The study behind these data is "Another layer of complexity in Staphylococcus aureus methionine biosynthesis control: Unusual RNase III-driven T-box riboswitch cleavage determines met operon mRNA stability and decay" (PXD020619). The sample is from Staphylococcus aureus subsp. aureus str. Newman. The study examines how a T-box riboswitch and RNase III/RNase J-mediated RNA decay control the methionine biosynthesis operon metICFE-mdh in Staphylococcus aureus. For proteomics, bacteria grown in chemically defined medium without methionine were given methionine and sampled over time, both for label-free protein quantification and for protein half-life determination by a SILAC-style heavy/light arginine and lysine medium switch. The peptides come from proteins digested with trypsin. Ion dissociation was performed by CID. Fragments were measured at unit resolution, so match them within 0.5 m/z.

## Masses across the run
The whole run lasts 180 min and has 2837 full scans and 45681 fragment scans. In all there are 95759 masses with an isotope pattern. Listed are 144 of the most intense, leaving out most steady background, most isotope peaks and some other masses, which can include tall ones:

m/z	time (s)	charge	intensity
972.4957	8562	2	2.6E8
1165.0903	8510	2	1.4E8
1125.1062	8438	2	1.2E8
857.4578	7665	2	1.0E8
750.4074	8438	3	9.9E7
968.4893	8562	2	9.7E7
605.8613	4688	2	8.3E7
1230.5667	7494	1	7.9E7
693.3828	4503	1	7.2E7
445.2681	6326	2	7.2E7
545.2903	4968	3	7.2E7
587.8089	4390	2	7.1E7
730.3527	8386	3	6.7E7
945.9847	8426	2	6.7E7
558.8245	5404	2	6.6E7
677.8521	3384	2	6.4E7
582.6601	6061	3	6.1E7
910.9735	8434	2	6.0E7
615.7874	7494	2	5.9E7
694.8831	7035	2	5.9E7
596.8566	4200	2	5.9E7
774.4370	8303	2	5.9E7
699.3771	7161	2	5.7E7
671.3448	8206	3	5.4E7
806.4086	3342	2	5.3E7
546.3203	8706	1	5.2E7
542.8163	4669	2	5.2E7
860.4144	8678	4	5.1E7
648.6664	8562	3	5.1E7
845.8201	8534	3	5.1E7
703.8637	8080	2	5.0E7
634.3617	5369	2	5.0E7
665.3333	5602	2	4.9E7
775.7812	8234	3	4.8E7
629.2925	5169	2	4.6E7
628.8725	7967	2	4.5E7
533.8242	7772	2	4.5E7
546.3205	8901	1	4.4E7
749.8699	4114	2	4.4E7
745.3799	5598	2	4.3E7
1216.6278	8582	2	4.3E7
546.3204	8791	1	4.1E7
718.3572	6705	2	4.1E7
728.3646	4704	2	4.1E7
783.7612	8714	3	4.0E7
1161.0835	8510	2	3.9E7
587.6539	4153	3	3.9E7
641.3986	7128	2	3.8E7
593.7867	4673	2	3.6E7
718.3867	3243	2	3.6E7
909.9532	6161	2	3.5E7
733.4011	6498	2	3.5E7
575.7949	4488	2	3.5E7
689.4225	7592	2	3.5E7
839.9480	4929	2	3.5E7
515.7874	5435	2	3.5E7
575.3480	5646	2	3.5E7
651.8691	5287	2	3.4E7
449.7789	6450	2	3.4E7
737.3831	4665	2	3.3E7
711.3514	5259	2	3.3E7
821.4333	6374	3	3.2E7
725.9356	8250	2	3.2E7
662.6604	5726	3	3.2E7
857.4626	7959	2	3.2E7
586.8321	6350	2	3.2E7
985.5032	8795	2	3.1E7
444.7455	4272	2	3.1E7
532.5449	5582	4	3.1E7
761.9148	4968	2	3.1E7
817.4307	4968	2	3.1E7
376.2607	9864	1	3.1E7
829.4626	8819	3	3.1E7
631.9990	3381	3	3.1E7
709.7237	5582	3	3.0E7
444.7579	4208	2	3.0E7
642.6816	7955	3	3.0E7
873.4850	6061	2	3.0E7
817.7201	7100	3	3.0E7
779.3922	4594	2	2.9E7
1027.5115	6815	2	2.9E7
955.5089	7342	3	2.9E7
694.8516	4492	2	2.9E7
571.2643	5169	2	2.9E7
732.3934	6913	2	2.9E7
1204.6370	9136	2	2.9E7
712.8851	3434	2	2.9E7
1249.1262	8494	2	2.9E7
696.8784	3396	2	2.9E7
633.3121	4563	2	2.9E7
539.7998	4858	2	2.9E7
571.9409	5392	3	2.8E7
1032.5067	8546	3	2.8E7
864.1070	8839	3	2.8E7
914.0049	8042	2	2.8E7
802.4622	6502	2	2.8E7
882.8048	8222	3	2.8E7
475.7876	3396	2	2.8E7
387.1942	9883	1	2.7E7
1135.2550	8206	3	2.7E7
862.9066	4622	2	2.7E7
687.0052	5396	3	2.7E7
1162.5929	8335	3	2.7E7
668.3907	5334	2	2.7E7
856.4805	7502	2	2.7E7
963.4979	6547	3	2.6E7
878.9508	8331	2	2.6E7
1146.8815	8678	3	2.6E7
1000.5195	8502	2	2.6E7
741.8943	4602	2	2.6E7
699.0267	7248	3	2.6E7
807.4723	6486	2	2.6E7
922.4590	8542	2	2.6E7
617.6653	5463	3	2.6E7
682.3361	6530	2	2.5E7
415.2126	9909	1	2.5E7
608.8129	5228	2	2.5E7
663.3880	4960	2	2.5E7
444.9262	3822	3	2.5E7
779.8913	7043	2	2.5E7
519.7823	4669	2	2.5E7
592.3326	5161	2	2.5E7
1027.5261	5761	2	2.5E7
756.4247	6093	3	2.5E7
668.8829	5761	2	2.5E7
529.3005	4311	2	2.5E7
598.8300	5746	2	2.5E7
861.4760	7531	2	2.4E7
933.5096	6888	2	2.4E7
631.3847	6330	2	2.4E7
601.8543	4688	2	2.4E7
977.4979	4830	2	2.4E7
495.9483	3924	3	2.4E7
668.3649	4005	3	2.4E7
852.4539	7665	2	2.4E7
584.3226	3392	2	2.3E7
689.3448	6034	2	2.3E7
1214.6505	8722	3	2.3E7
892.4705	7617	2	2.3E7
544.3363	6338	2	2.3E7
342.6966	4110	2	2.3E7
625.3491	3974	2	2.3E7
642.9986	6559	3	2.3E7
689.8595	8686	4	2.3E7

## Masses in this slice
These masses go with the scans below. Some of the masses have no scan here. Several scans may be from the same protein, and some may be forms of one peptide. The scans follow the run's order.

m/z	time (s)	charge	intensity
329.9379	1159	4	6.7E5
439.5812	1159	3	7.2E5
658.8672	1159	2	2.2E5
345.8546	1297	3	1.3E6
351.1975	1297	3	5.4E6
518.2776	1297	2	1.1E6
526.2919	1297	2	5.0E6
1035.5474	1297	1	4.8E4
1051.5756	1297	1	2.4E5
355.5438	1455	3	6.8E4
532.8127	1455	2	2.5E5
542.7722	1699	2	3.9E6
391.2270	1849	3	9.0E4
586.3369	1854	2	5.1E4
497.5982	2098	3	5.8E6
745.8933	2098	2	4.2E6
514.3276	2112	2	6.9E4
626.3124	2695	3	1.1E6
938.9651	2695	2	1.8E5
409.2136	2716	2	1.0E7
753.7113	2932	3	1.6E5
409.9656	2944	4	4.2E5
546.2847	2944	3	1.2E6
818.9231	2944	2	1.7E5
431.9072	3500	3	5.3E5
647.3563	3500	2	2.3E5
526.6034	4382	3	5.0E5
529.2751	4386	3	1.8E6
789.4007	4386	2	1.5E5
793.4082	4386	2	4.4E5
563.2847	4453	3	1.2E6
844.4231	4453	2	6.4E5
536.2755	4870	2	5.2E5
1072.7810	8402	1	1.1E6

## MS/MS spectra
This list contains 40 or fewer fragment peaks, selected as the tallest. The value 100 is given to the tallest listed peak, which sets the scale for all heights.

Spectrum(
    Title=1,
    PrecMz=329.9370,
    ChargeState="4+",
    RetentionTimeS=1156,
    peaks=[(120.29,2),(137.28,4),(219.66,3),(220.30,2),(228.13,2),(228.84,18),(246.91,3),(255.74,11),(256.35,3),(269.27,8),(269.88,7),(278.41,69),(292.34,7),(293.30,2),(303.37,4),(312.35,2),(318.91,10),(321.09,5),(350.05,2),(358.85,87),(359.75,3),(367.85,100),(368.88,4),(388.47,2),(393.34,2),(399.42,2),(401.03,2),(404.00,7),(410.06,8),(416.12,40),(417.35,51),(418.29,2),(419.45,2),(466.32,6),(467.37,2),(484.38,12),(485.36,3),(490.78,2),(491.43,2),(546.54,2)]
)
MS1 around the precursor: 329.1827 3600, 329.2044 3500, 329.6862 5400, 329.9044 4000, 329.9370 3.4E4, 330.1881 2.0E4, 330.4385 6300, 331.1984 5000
Sequence: AK[Label:13C(6)15N(2)]EFVENAK[Label:13C(6)15N(2)]EK[Label:13C(6)15N(2)]
Probability: 0.99
Next best: -
From: UPF0337 protein SAV0840 (SAV0840, Q99VG5)
Annotated peaks: 367.85 is y6++; 358.85 is y6-H2O++; 417.35 is y7++; 416.12 is y10+++; 484.38 is b4; 410.06 is y10-H2O+++; 292.34 is b5++; 466.32 is b4-H2O; 303.37 is y5++; 485.36 is b4 M+1; 467.37 is b4-H2O M+1

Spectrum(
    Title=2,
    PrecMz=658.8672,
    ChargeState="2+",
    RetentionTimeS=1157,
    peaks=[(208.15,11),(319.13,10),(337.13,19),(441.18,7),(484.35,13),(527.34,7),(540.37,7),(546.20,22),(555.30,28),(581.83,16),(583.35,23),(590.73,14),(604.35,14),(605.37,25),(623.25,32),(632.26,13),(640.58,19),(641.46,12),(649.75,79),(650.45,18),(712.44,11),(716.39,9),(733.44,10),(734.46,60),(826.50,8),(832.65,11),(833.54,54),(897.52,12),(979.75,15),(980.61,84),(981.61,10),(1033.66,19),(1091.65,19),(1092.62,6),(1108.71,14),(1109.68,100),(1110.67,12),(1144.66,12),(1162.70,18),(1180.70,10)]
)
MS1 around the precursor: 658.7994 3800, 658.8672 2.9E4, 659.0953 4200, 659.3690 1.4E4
Sequence: AK[Label:13C(6)15N(2)]EFVENAK[Label:13C(6)15N(2)]EK[Label:13C(6)15N(2)]
Probability: 0.99
Next best: -
From: UPF0337 protein SAV0840 (SAV0840, Q99VG5)
Annotated peaks: 1109.68 is y9; 980.61 is y8; 649.75 is p-H2O++; 734.46 is y6; 833.54 is y7; 623.25 is y10++; 605.37 is y5; 583.35 is b5; 337.13 is b3; 1091.65 is y9-H2O; 1033.66 is b9; 1162.70 is b10; 581.83 is b10++; 484.35 is b4; 1110.67 is y9 M+1; 1144.66 is b10-H2O; 897.52 is b8; 208.15 is b2; 712.44 is b6; 319.13 is b3-H2O; 981.61 is y8 M+1; 716.39 is y6-H2O; 826.50 is b7

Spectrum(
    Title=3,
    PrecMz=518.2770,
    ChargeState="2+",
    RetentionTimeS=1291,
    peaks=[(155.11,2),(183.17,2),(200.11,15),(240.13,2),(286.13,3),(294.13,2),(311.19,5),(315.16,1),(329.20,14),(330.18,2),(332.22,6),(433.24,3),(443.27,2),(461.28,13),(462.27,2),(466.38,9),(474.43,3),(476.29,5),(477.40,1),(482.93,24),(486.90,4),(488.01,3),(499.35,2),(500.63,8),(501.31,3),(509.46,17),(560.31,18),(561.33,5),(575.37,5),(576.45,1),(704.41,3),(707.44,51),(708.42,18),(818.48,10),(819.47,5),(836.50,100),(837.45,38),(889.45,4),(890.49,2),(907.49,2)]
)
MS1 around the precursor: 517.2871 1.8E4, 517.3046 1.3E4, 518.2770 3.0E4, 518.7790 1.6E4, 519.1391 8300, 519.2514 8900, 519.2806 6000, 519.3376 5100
Sequence: AKEFVENAK
Probability: 0.99
Next best: -
From: UPF0337 protein SAV0840 (SAV0840, Q99VG5)
Annotated peaks: 836.50 is y7; 707.44 is y6; 837.45 is y7 M+1; 482.93 is y8++; 560.31 is y5; 708.42 is y6 M+1; 509.46 is p-H2O++; 200.11 is b2; 329.20 is b3; 461.28 is y4; 818.48 is b7; 332.22 is y3; 575.37 is b5; 311.19 is b3-H2O; 561.33 is y5 M+1; 476.29 is b4; 889.45 is b8; 704.41 is b6; 443.27 is y4-H2O; 462.27 is y4 M+1; 183.17 is b2-NH3; 890.49 is b8 M+1; 576.45 is b5 M+1; 477.40 is b4 M+1

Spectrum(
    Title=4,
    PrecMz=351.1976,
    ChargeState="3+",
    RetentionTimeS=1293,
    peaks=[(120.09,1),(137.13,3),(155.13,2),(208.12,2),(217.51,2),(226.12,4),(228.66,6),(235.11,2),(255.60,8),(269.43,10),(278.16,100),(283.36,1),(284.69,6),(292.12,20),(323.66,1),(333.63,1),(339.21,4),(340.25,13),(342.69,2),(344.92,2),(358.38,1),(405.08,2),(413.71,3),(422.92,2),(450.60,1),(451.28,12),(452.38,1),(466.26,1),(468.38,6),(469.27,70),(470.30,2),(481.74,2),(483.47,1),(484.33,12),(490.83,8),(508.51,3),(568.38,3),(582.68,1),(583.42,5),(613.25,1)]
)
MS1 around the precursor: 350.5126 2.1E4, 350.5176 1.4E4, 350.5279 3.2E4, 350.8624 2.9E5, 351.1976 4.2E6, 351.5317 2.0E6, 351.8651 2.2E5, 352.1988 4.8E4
Relative to scan 1, the neutral mass is about 265.15 Da lighter. The peaks in common include that scan's b4 and b5++. Shifted by that mass, divided by the ion's charge: scan 1's y7++ to 284.69 (y5++ here).
Sequence: AK[Label:13C(6)15N(2)]EFVENAK[Label:13C(6)15N(2)]
Probability: 0.99
Next best: -
From: UPF0337 protein SAV0840 (SAV0840, Q99VG5)
Annotated peaks: 469.27 is y4; 292.12 is b5++; 340.25 is y3; 484.33 is b4; 451.28 is y4-H2O; 490.83 is y8++; 284.69 is y5++; 583.42 is b5; 137.13 is y1-H2O; 568.38 is y5; 470.30 is y4 M+1; 452.38 is y4-H2O M+1

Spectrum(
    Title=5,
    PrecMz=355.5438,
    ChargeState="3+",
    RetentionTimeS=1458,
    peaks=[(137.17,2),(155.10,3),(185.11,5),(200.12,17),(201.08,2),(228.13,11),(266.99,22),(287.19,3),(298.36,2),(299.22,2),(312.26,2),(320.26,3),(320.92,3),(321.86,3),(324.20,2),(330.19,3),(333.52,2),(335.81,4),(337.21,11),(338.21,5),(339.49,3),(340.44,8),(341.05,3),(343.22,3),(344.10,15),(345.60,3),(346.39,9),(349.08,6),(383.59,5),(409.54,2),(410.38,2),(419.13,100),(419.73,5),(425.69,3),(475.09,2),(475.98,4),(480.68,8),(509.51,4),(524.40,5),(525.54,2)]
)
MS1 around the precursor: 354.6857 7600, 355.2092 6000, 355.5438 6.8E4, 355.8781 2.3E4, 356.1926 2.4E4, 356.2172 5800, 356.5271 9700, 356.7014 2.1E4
Sequence: NIASGSITK[Label:13C(6)15N(2)]R[Label:13C(6)15N(4)]
Probability: 0.98
Next best: -
From: Phosphoribosylaminoimidazole-succinocarboxamide synthase (purC, A6QFS5)
Annotated peaks: 419.13 is y8++; 200.12 is a2; 228.13 is b2; 185.11 is y1

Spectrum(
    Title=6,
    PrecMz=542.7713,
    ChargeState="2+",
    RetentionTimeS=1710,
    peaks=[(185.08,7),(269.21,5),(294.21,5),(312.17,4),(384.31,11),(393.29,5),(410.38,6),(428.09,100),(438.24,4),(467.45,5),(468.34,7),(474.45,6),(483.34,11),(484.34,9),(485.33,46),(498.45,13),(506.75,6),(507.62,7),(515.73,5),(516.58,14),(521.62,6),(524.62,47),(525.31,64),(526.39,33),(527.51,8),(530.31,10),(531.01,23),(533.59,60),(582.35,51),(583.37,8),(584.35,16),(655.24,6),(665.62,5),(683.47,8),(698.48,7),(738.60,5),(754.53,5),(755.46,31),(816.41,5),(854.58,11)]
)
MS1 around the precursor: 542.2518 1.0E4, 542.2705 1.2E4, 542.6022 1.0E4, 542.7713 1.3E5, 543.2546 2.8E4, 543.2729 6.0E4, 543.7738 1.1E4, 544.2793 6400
Sequence: ETVGNVTDNK[Label:13C(6)15N(2)]
Probability: 0.99
Next best: -
From: UPF0337 protein SAV0840 (SAV0840, Q99VG5) (or a close relative)
Annotated peaks: 428.09 is y8++; 533.59 is p-H2O++; 582.35 is b6-H2O; 485.33 is y4; 755.46 is y7; 584.35 is y5; 854.58 is y8; 483.34 is b5-H2O; 384.31 is y3; 683.47 is b7-H2O; 468.34 is y4-NH3; 698.48 is y6; 816.41 is b8; 269.21 is y2; 312.17 is b3-H2O

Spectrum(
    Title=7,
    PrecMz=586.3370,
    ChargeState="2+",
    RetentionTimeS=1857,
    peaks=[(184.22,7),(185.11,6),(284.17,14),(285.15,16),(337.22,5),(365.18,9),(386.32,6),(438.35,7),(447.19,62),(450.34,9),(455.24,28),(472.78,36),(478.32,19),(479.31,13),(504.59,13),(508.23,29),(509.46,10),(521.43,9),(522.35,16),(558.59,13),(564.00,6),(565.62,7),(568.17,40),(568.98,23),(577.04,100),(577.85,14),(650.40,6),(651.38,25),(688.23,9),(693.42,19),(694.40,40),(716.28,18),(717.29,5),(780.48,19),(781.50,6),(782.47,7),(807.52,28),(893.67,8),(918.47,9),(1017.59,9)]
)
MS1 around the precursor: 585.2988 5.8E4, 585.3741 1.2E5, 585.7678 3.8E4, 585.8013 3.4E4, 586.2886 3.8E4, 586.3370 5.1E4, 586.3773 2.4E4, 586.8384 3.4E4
Sequence: GVAHLTNPQVK[Label:13C(6)15N(2)]
Probability: 0.99
Next best: -
From: Uncharacterized protein (NWMN_0860, A0A0H3K7T7)
Annotated peaks: 577.04 is p-H2O++; 694.40 is y6; 472.78 is y8++; 508.23 is y9++; 807.52 is y7; 478.32 is b5; 693.42 is b7; 479.31 is y4; 450.34 is a5; 1017.59 is b10; 918.47 is b9; 365.18 is b4; 337.22 is a4

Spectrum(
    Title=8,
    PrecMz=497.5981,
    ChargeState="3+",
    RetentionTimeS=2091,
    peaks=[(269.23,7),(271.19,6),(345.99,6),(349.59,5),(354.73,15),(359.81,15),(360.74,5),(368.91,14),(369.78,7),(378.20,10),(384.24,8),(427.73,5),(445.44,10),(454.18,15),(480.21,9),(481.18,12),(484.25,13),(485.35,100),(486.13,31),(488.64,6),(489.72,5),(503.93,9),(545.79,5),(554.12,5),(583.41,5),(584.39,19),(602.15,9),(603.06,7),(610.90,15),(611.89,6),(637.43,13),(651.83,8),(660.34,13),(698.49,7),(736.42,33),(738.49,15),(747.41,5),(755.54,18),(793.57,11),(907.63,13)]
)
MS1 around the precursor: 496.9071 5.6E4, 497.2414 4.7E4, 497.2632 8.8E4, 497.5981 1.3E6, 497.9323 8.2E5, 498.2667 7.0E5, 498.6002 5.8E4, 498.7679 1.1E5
Against scan 6, the neutral mass is about 406.24 Da heavier. Shared peaks include scan 6's y2, y3, y4, y5, y6, y7 and y8++.
Sequence: GNVK[Label:13C(6)15N(2)]ETVGNVTDNK[Label:13C(6)15N(2)]
Probability: 0.99
Next best: -
From: UPF0337 protein SAV0840 (SAV0840, Q99VG5) (or a close relative)
Annotated peaks: 485.35 is y4; 736.42 is b7; 584.39 is y5; 755.54 is y7; 454.18 is b9++; 610.90 is y11++; 359.81 is b7-H2O++; 368.91 is b7++; 907.63 is b9; 637.43 is b6; 793.57 is b8; 445.44 is b9-H2O++; 378.20 is y7++; 503.93 is b10++; 384.24 is y3; 698.49 is y6; 269.23 is y2; 271.19 is b3; 427.73 is y8++

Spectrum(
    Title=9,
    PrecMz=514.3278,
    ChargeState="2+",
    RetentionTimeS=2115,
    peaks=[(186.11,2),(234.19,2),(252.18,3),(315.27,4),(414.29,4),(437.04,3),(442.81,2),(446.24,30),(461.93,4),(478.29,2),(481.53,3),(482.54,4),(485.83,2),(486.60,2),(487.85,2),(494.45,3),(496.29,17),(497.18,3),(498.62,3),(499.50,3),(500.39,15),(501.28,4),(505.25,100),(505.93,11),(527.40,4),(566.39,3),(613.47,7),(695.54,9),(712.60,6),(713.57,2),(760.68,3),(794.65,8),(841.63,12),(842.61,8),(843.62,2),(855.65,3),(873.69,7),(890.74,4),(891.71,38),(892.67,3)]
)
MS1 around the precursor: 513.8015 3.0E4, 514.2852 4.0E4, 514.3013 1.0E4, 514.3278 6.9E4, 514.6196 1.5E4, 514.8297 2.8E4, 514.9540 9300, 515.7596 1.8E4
Sequence: K[Label:13C(6)15N(2)]PVEQLGIK[Label:13C(6)15N(2)]
Probability: 0.99
Next best: -
From: Uncharacterized protein (NWMN_0860, A0A0H3K7T7)
Annotated peaks: 505.25 is p-H2O++; 891.71 is y8; 446.24 is y8++; 695.54 is y6; 794.65 is y7; 315.27 is b3-H2O; 892.67 is y8 M+1; 760.68 is b7; 855.65 is b8-H2O; 234.19 is b2

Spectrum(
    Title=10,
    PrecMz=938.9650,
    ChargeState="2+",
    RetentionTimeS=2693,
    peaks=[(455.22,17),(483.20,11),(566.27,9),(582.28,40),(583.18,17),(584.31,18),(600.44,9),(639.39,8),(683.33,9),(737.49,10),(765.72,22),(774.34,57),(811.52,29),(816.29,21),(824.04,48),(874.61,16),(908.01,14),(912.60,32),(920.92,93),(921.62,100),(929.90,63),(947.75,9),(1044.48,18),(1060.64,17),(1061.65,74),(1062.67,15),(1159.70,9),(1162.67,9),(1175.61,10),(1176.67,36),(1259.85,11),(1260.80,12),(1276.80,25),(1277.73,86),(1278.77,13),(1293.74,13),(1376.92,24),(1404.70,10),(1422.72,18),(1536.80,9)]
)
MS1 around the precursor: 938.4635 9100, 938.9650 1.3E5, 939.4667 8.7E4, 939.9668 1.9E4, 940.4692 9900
Relative to scan 6, the neutral mass is about 792.39 Da heavier. Moved by the same mass, divided by the ion's charge: scan 6's y2 to 1061.65 (y9 here), y3 to 1176.67 (y10 here), y4 to 1277.73 (y11 here), y5 to 1376.92 (y12 here), y8++ to 824.04 (y15++ here).
Sequence: ETVGNVTDNK[Label:13C(6)15N(2)]NLENEGK[Label:13C(6)15N(2)]
Probability: 0.99
Next best: -
From: UPF0337 protein SAV0840 (SAV0840, Q99VG5)
Annotated peaks: 1277.73 is y11; 1061.65 is y9; 929.90 is p-H2O++; 774.34 is y14++; 824.04 is y15++; 582.28 is b6-H2O; 1176.67 is y10; 811.52 is y7; 1276.80 is b12-NH3; 1376.92 is y12; 584.31 is y5; 1422.72 is b13; 583.18 is b6-H2O M+1; 455.22 is y4; 874.61 is y16++; 1062.67 is y9 M+1; 1293.74 is b12; 1278.77 is y11 M+1; 483.20 is b5-H2O; 1404.70 is b13-H2O; 947.75 is y8; 1159.70 is y10-NH3; 1536.80 is b14; 1162.67 is b11-H2O; 600.44 is b6; 566.27 is y5-H2O; 683.33 is b7-H2O; 639.39 is y11++

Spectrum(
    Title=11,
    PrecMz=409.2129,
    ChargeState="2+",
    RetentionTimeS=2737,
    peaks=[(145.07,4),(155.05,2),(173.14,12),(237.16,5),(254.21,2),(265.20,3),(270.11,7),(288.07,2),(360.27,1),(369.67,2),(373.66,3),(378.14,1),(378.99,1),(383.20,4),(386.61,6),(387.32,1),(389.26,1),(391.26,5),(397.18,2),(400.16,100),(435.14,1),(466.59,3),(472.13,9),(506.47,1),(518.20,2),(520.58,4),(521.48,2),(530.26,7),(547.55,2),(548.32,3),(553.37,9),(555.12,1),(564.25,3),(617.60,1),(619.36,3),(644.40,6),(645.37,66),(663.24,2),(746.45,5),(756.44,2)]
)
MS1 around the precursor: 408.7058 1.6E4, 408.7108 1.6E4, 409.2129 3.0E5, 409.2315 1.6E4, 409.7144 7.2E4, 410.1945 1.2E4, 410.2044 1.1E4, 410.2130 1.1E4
Sequence: ATDFIDK[Label:13C(6)15N(2)]
Probability: 0.99
Next best: -
From: UPF0337 protein SAV0840 (SAV0840, Q99VG5)
Annotated peaks: 400.16 is p-H2O++; 645.37 is y5; 173.14 is b2; 746.45 is y6; 383.20 is y3; 145.07 is a2; 373.66 is y6++; 548.32 is b5

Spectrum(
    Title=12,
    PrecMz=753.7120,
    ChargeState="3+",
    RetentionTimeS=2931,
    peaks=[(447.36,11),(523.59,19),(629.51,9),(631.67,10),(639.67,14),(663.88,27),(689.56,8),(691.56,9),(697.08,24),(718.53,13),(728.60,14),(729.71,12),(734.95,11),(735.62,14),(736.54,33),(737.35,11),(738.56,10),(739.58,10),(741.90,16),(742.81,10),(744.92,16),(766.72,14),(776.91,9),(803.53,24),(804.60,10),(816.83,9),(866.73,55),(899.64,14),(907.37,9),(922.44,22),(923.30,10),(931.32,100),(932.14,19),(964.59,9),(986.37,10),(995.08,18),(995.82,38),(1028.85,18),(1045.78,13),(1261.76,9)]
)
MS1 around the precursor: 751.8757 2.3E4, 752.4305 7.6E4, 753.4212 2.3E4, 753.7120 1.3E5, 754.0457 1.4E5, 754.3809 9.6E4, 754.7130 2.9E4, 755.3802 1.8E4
Sequence: GNVKETVGNVTDNKNLENEGK
Probability: 0.99
Next best: -
From: UPF0337 protein SAV0840 (SAV0840, Q99VG5)
Annotated peaks: 931.32 is y17++; 866.73 is y16++; 803.53 is y7; 697.08 is y19+++; 523.59 is y9++; 995.08 is y18++; 1028.85 is b19++; 766.72 is y14++; 728.60 is b7; 899.64 is b9; 1045.78 is y9; 447.36 is y4; 734.95 is y20+++; 804.60 is y7 M+1; 631.67 is y11++; 629.51 is b6; 1261.76 is y11; 907.37 is b17++; 689.56 is y6

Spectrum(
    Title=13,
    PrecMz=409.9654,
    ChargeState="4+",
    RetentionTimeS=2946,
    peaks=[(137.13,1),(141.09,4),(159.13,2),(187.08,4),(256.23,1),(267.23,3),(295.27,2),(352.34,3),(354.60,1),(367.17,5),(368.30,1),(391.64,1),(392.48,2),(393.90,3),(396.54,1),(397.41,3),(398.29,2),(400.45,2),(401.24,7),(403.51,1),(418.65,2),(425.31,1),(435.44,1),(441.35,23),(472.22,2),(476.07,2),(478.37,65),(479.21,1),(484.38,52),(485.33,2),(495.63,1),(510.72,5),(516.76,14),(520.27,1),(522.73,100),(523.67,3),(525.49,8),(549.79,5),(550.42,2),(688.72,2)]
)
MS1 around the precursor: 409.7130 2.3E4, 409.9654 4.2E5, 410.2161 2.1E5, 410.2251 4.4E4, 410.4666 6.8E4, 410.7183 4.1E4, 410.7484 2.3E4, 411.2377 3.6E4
Sequence: ADESK[Label:13C(6)15N(2)]FDQFK[Label:13C(6)15N(2)]GNVK[Label:13C(6)15N(2)]
Probability: 0.99
Next best: -
From: a variant or close relative of UPF0337 protein SAV0840 (SAV0840, Q99VG5)
Annotated peaks: 522.73 is y13+++; 478.37 is y12-H2O+++; 484.38 is y12+++; 441.35 is y11+++; 516.76 is y13-H2O+++; 401.24 is b7++; 549.79 is y9++; 187.08 is b2

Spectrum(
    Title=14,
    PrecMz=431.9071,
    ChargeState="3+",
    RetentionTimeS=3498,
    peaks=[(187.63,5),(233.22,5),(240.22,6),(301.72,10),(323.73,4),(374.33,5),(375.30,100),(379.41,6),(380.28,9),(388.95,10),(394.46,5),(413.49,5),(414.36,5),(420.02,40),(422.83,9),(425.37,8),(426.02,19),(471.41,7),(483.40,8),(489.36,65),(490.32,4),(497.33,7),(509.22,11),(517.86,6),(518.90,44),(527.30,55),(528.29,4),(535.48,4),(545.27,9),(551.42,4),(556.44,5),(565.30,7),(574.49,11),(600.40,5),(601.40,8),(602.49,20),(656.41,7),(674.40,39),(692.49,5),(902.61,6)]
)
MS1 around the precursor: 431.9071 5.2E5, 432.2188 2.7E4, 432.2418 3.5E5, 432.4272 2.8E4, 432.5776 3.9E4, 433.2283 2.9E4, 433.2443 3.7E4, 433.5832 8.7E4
Sequence: EKATDFIDKVK
Probability: 0.99
Next best: -
From: UPF0337 protein SAV0840 (SAV0840, Q99VG5)
Annotated peaks: 375.30 is y6++; 489.36 is y4; 527.30 is b5-H2O; 518.90 is y9++; 674.40 is b6-H2O; 602.49 is y5; 426.02 is p-H2O+++; 574.49 is b10++; 388.95 is y10+++; 301.72 is y5++; 545.27 is b5; 483.40 is y8++; 471.41 is y4-H2O; 240.22 is b2-H2O; 374.33 is y3; 692.49 is b6; 490.32 is y4 M+1

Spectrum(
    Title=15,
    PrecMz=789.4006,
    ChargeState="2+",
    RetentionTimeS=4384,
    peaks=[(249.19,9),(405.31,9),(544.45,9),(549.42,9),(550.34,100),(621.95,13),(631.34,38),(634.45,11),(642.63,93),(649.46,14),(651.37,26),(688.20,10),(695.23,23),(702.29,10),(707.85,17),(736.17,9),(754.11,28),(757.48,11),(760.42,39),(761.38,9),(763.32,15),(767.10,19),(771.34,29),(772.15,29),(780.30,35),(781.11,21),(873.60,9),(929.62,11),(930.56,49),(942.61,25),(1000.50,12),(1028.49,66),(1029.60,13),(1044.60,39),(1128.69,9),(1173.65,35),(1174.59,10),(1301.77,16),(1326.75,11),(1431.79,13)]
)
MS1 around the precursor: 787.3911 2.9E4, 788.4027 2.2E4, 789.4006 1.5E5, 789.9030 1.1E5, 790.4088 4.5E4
Sequence: YLQENGIESHFIK
Probability: 0.99
Next best: -
From: Phosphoribosylaminoimidazole-succinocarboxamide synthase (purC, A6QFS5)
Annotated peaks: 930.56 is y8; 760.42 is y6; 1044.60 is y9; 631.34 is y5 or b5-NH3; 780.30 is p-H2O++; 1173.65 is y10; 1301.77 is y11; 1431.79 is b12; 1174.59 is y10 M+1; 761.38 is y6 M+1; 405.31 is b3; 249.19 is a2; 873.60 is y7; 544.45 is y4

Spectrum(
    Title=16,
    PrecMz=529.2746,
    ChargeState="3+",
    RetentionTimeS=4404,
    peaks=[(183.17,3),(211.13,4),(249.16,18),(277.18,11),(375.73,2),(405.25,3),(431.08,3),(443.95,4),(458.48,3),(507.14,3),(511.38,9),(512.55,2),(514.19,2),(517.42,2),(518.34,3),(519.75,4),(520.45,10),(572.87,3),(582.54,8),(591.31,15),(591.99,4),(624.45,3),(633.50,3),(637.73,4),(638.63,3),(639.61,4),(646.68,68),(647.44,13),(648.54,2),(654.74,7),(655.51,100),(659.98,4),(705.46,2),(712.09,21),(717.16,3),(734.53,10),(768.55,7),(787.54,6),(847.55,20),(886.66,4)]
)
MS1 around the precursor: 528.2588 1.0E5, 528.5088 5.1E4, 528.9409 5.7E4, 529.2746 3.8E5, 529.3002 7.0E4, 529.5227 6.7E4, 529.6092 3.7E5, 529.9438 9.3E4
Sequence: YLQENGIESHFIK[Label:13C(6)15N(2)]
Probability: 0.99
Next best: -
From: Phosphoribosylaminoimidazole-succinocarboxamide synthase (purC, A6QFS5)
Annotated peaks: 655.51 is y11++; 646.68 is y11-H2O++; 712.09 is y12++; 249.16 is a2; 591.31 is y10++; 277.18 is b2; 768.55 is y6; 659.98 is b11++; 639.61 is y5; 405.25 is b3; 517.42 is b4-NH3; 705.46 is b6

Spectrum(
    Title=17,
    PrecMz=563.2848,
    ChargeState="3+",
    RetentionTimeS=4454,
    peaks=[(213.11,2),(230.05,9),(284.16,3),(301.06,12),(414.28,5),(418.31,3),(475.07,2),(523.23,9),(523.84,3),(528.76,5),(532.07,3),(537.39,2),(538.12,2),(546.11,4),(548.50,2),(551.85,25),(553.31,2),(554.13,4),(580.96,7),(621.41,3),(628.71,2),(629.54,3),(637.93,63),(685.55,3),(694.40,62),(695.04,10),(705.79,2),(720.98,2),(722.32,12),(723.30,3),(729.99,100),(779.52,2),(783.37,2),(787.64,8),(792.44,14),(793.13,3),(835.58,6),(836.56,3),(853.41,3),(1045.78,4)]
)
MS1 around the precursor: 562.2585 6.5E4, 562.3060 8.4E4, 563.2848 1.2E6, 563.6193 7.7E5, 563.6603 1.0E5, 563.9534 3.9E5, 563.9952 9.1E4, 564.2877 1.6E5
Sequence: NDALNDPLITDDHVK[Label:13C(6)15N(2)]
Probability: 0.99
Next best: -
From: Phosphoribosylaminoimidazole-succinocarboxamide synthase (purC, A6QFS5)
Annotated peaks: 729.99 is y13++; 637.93 is y11++; 694.40 is y12++; 301.06 is b3; 722.32 is y6; 230.05 is b2; 523.23 is y9++; 787.64 is y14++; 580.96 is y10++; 835.58 is y7; 414.28 is b4; 1045.78 is y9; 685.55 is y12-H2O++; 853.41 is b8; 284.16 is b3-NH3; 836.56 is y7 M+1; 621.41 is y5; 720.98 is y13-H2O++

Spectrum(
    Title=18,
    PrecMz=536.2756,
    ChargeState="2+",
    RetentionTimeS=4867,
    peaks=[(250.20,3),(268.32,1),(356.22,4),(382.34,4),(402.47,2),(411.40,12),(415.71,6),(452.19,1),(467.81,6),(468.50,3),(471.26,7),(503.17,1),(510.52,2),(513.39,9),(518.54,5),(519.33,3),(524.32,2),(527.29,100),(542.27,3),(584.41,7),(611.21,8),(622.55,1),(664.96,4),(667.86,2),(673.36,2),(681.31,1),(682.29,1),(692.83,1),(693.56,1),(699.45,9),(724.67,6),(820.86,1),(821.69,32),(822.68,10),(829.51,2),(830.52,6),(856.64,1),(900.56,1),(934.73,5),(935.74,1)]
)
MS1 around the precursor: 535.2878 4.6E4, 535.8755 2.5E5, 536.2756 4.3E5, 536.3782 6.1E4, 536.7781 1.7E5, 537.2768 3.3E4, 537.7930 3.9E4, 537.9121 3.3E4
Sequence: QLMDAMNLK[Label:13C(6)15N(2)]
Probability: 0.99
Next best: -
From: Phosphoribosylaminoimidazole-succinocarboxamide synthase (purC, A6QFS5)
Annotated peaks: 527.29 is p-H2O++; 699.45 is y6; 513.39 is y4; 471.26 is b4-NH3; 584.41 is y5; 830.52 is y7; 415.71 is y7++; 356.22 is b3-NH3; 382.34 is y3; 542.27 is b5-NH3; 250.20 is y2-H2O; 268.32 is y2

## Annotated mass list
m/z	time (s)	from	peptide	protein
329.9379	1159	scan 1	AK[Label:13C(6)15N(2)]EFVENAK[Label:13C(6)15N(2)]EK[Label:13C(6)15N(2)]	SAV0840
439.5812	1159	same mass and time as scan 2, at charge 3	AK[Label:13C(6)15N(2)]EFVENAK[Label:13C(6)15N(2)]EK[Label:13C(6)15N(2)]	SAV0840
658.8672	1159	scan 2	AK[Label:13C(6)15N(2)]EFVENAK[Label:13C(6)15N(2)]EK[Label:13C(6)15N(2)]	SAV0840
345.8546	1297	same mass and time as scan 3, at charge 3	AKEFVENAK	SAV0840
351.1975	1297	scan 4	AK[Label:13C(6)15N(2)]EFVENAK[Label:13C(6)15N(2)]	SAV0840
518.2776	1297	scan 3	AKEFVENAK	SAV0840
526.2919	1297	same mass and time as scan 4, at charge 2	AK[Label:13C(6)15N(2)]EFVENAK[Label:13C(6)15N(2)]	SAV0840
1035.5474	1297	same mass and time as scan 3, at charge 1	AKEFVENAK	SAV0840
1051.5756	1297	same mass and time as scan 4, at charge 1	AK[Label:13C(6)15N(2)]EFVENAK[Label:13C(6)15N(2)]	SAV0840
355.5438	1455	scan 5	NIASGSITK[Label:13C(6)15N(2)]R[Label:13C(6)15N(4)]	purC
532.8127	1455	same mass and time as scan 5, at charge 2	NIASGSITK[Label:13C(6)15N(2)]R[Label:13C(6)15N(4)]	purC
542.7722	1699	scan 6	ETVGNVTDNK[Label:13C(6)15N(2)]	SAV0840 (or a close relative)
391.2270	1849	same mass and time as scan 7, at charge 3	GVAHLTNPQVK[Label:13C(6)15N(2)]	Uncharacterized protein (A0A0H3K7T7)
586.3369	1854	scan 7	GVAHLTNPQVK[Label:13C(6)15N(2)]	Uncharacterized protein (A0A0H3K7T7)
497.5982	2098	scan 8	GNVK[Label:13C(6)15N(2)]ETVGNVTDNK[Label:13C(6)15N(2)]	SAV0840 (or a close relative)
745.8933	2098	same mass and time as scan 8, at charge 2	GNVK[Label:13C(6)15N(2)]ETVGNVTDNK[Label:13C(6)15N(2)]	SAV0840 (or a close relative)
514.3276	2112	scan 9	K[Label:13C(6)15N(2)]PVEQLGIK[Label:13C(6)15N(2)]	Uncharacterized protein (A0A0H3K7T7)
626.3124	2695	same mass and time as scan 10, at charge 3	ETVGNVTDNK[Label:13C(6)15N(2)]NLENEGK[Label:13C(6)15N(2)]	SAV0840
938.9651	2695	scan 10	ETVGNVTDNK[Label:13C(6)15N(2)]NLENEGK[Label:13C(6)15N(2)]	SAV0840
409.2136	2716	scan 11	ATDFIDK[Label:13C(6)15N(2)]	SAV0840
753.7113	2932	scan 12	GNVKETVGNVTDNKNLENEGK	SAV0840
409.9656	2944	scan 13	ADESK[Label:13C(6)15N(2)]FDQFK[Label:13C(6)15N(2)]GNVK[Label:13C(6)15N(2)]	a variant or close relative of SAV0840
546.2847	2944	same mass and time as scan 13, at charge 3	ADESK[Label:13C(6)15N(2)]FDQFK[Label:13C(6)15N(2)]GNVK[Label:13C(6)15N(2)]	a variant or close relative of SAV0840
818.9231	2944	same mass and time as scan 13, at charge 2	ADESK[Label:13C(6)15N(2)]FDQFK[Label:13C(6)15N(2)]GNVK[Label:13C(6)15N(2)]	a variant or close relative of SAV0840
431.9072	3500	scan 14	EKATDFIDKVK	SAV0840
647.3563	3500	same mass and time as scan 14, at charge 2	EKATDFIDKVK	SAV0840
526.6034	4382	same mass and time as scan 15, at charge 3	YLQENGIESHFIK	purC
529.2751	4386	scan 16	YLQENGIESHFIK[Label:13C(6)15N(2)]	purC
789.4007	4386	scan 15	YLQENGIESHFIK	purC
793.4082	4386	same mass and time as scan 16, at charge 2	YLQENGIESHFIK[Label:13C(6)15N(2)]	purC
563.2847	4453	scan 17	NDALNDPLITDDHVK[Label:13C(6)15N(2)]	purC
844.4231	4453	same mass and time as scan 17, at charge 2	NDALNDPLITDDHVK[Label:13C(6)15N(2)]	purC
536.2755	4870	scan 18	QLMDAMNLK[Label:13C(6)15N(2)]	purC
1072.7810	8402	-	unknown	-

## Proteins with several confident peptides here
- Scans 1, 2, 3, 4, 6, 8, 10, 11, 12, 13 and 14: 9 peptides of UPF0337 protein SAV0840 (SAV0840, Q99VG5) or of its close relatives.
- Scans 5, 15, 16, 17 and 18: 4 peptides of Phosphoribosylaminoimidazole-succinocarboxamide synthase (purC, A6QFS5). These scans cover residues 57-69, 92-101, 121-135 and 161-169 of its 234 residues.
- Scans 7 and 9: 2 peptides of Uncharacterized protein (NWMN_0860, A0A0H3K7T7). These scans cover residues 149-157 and 510-520 of its 551 residues.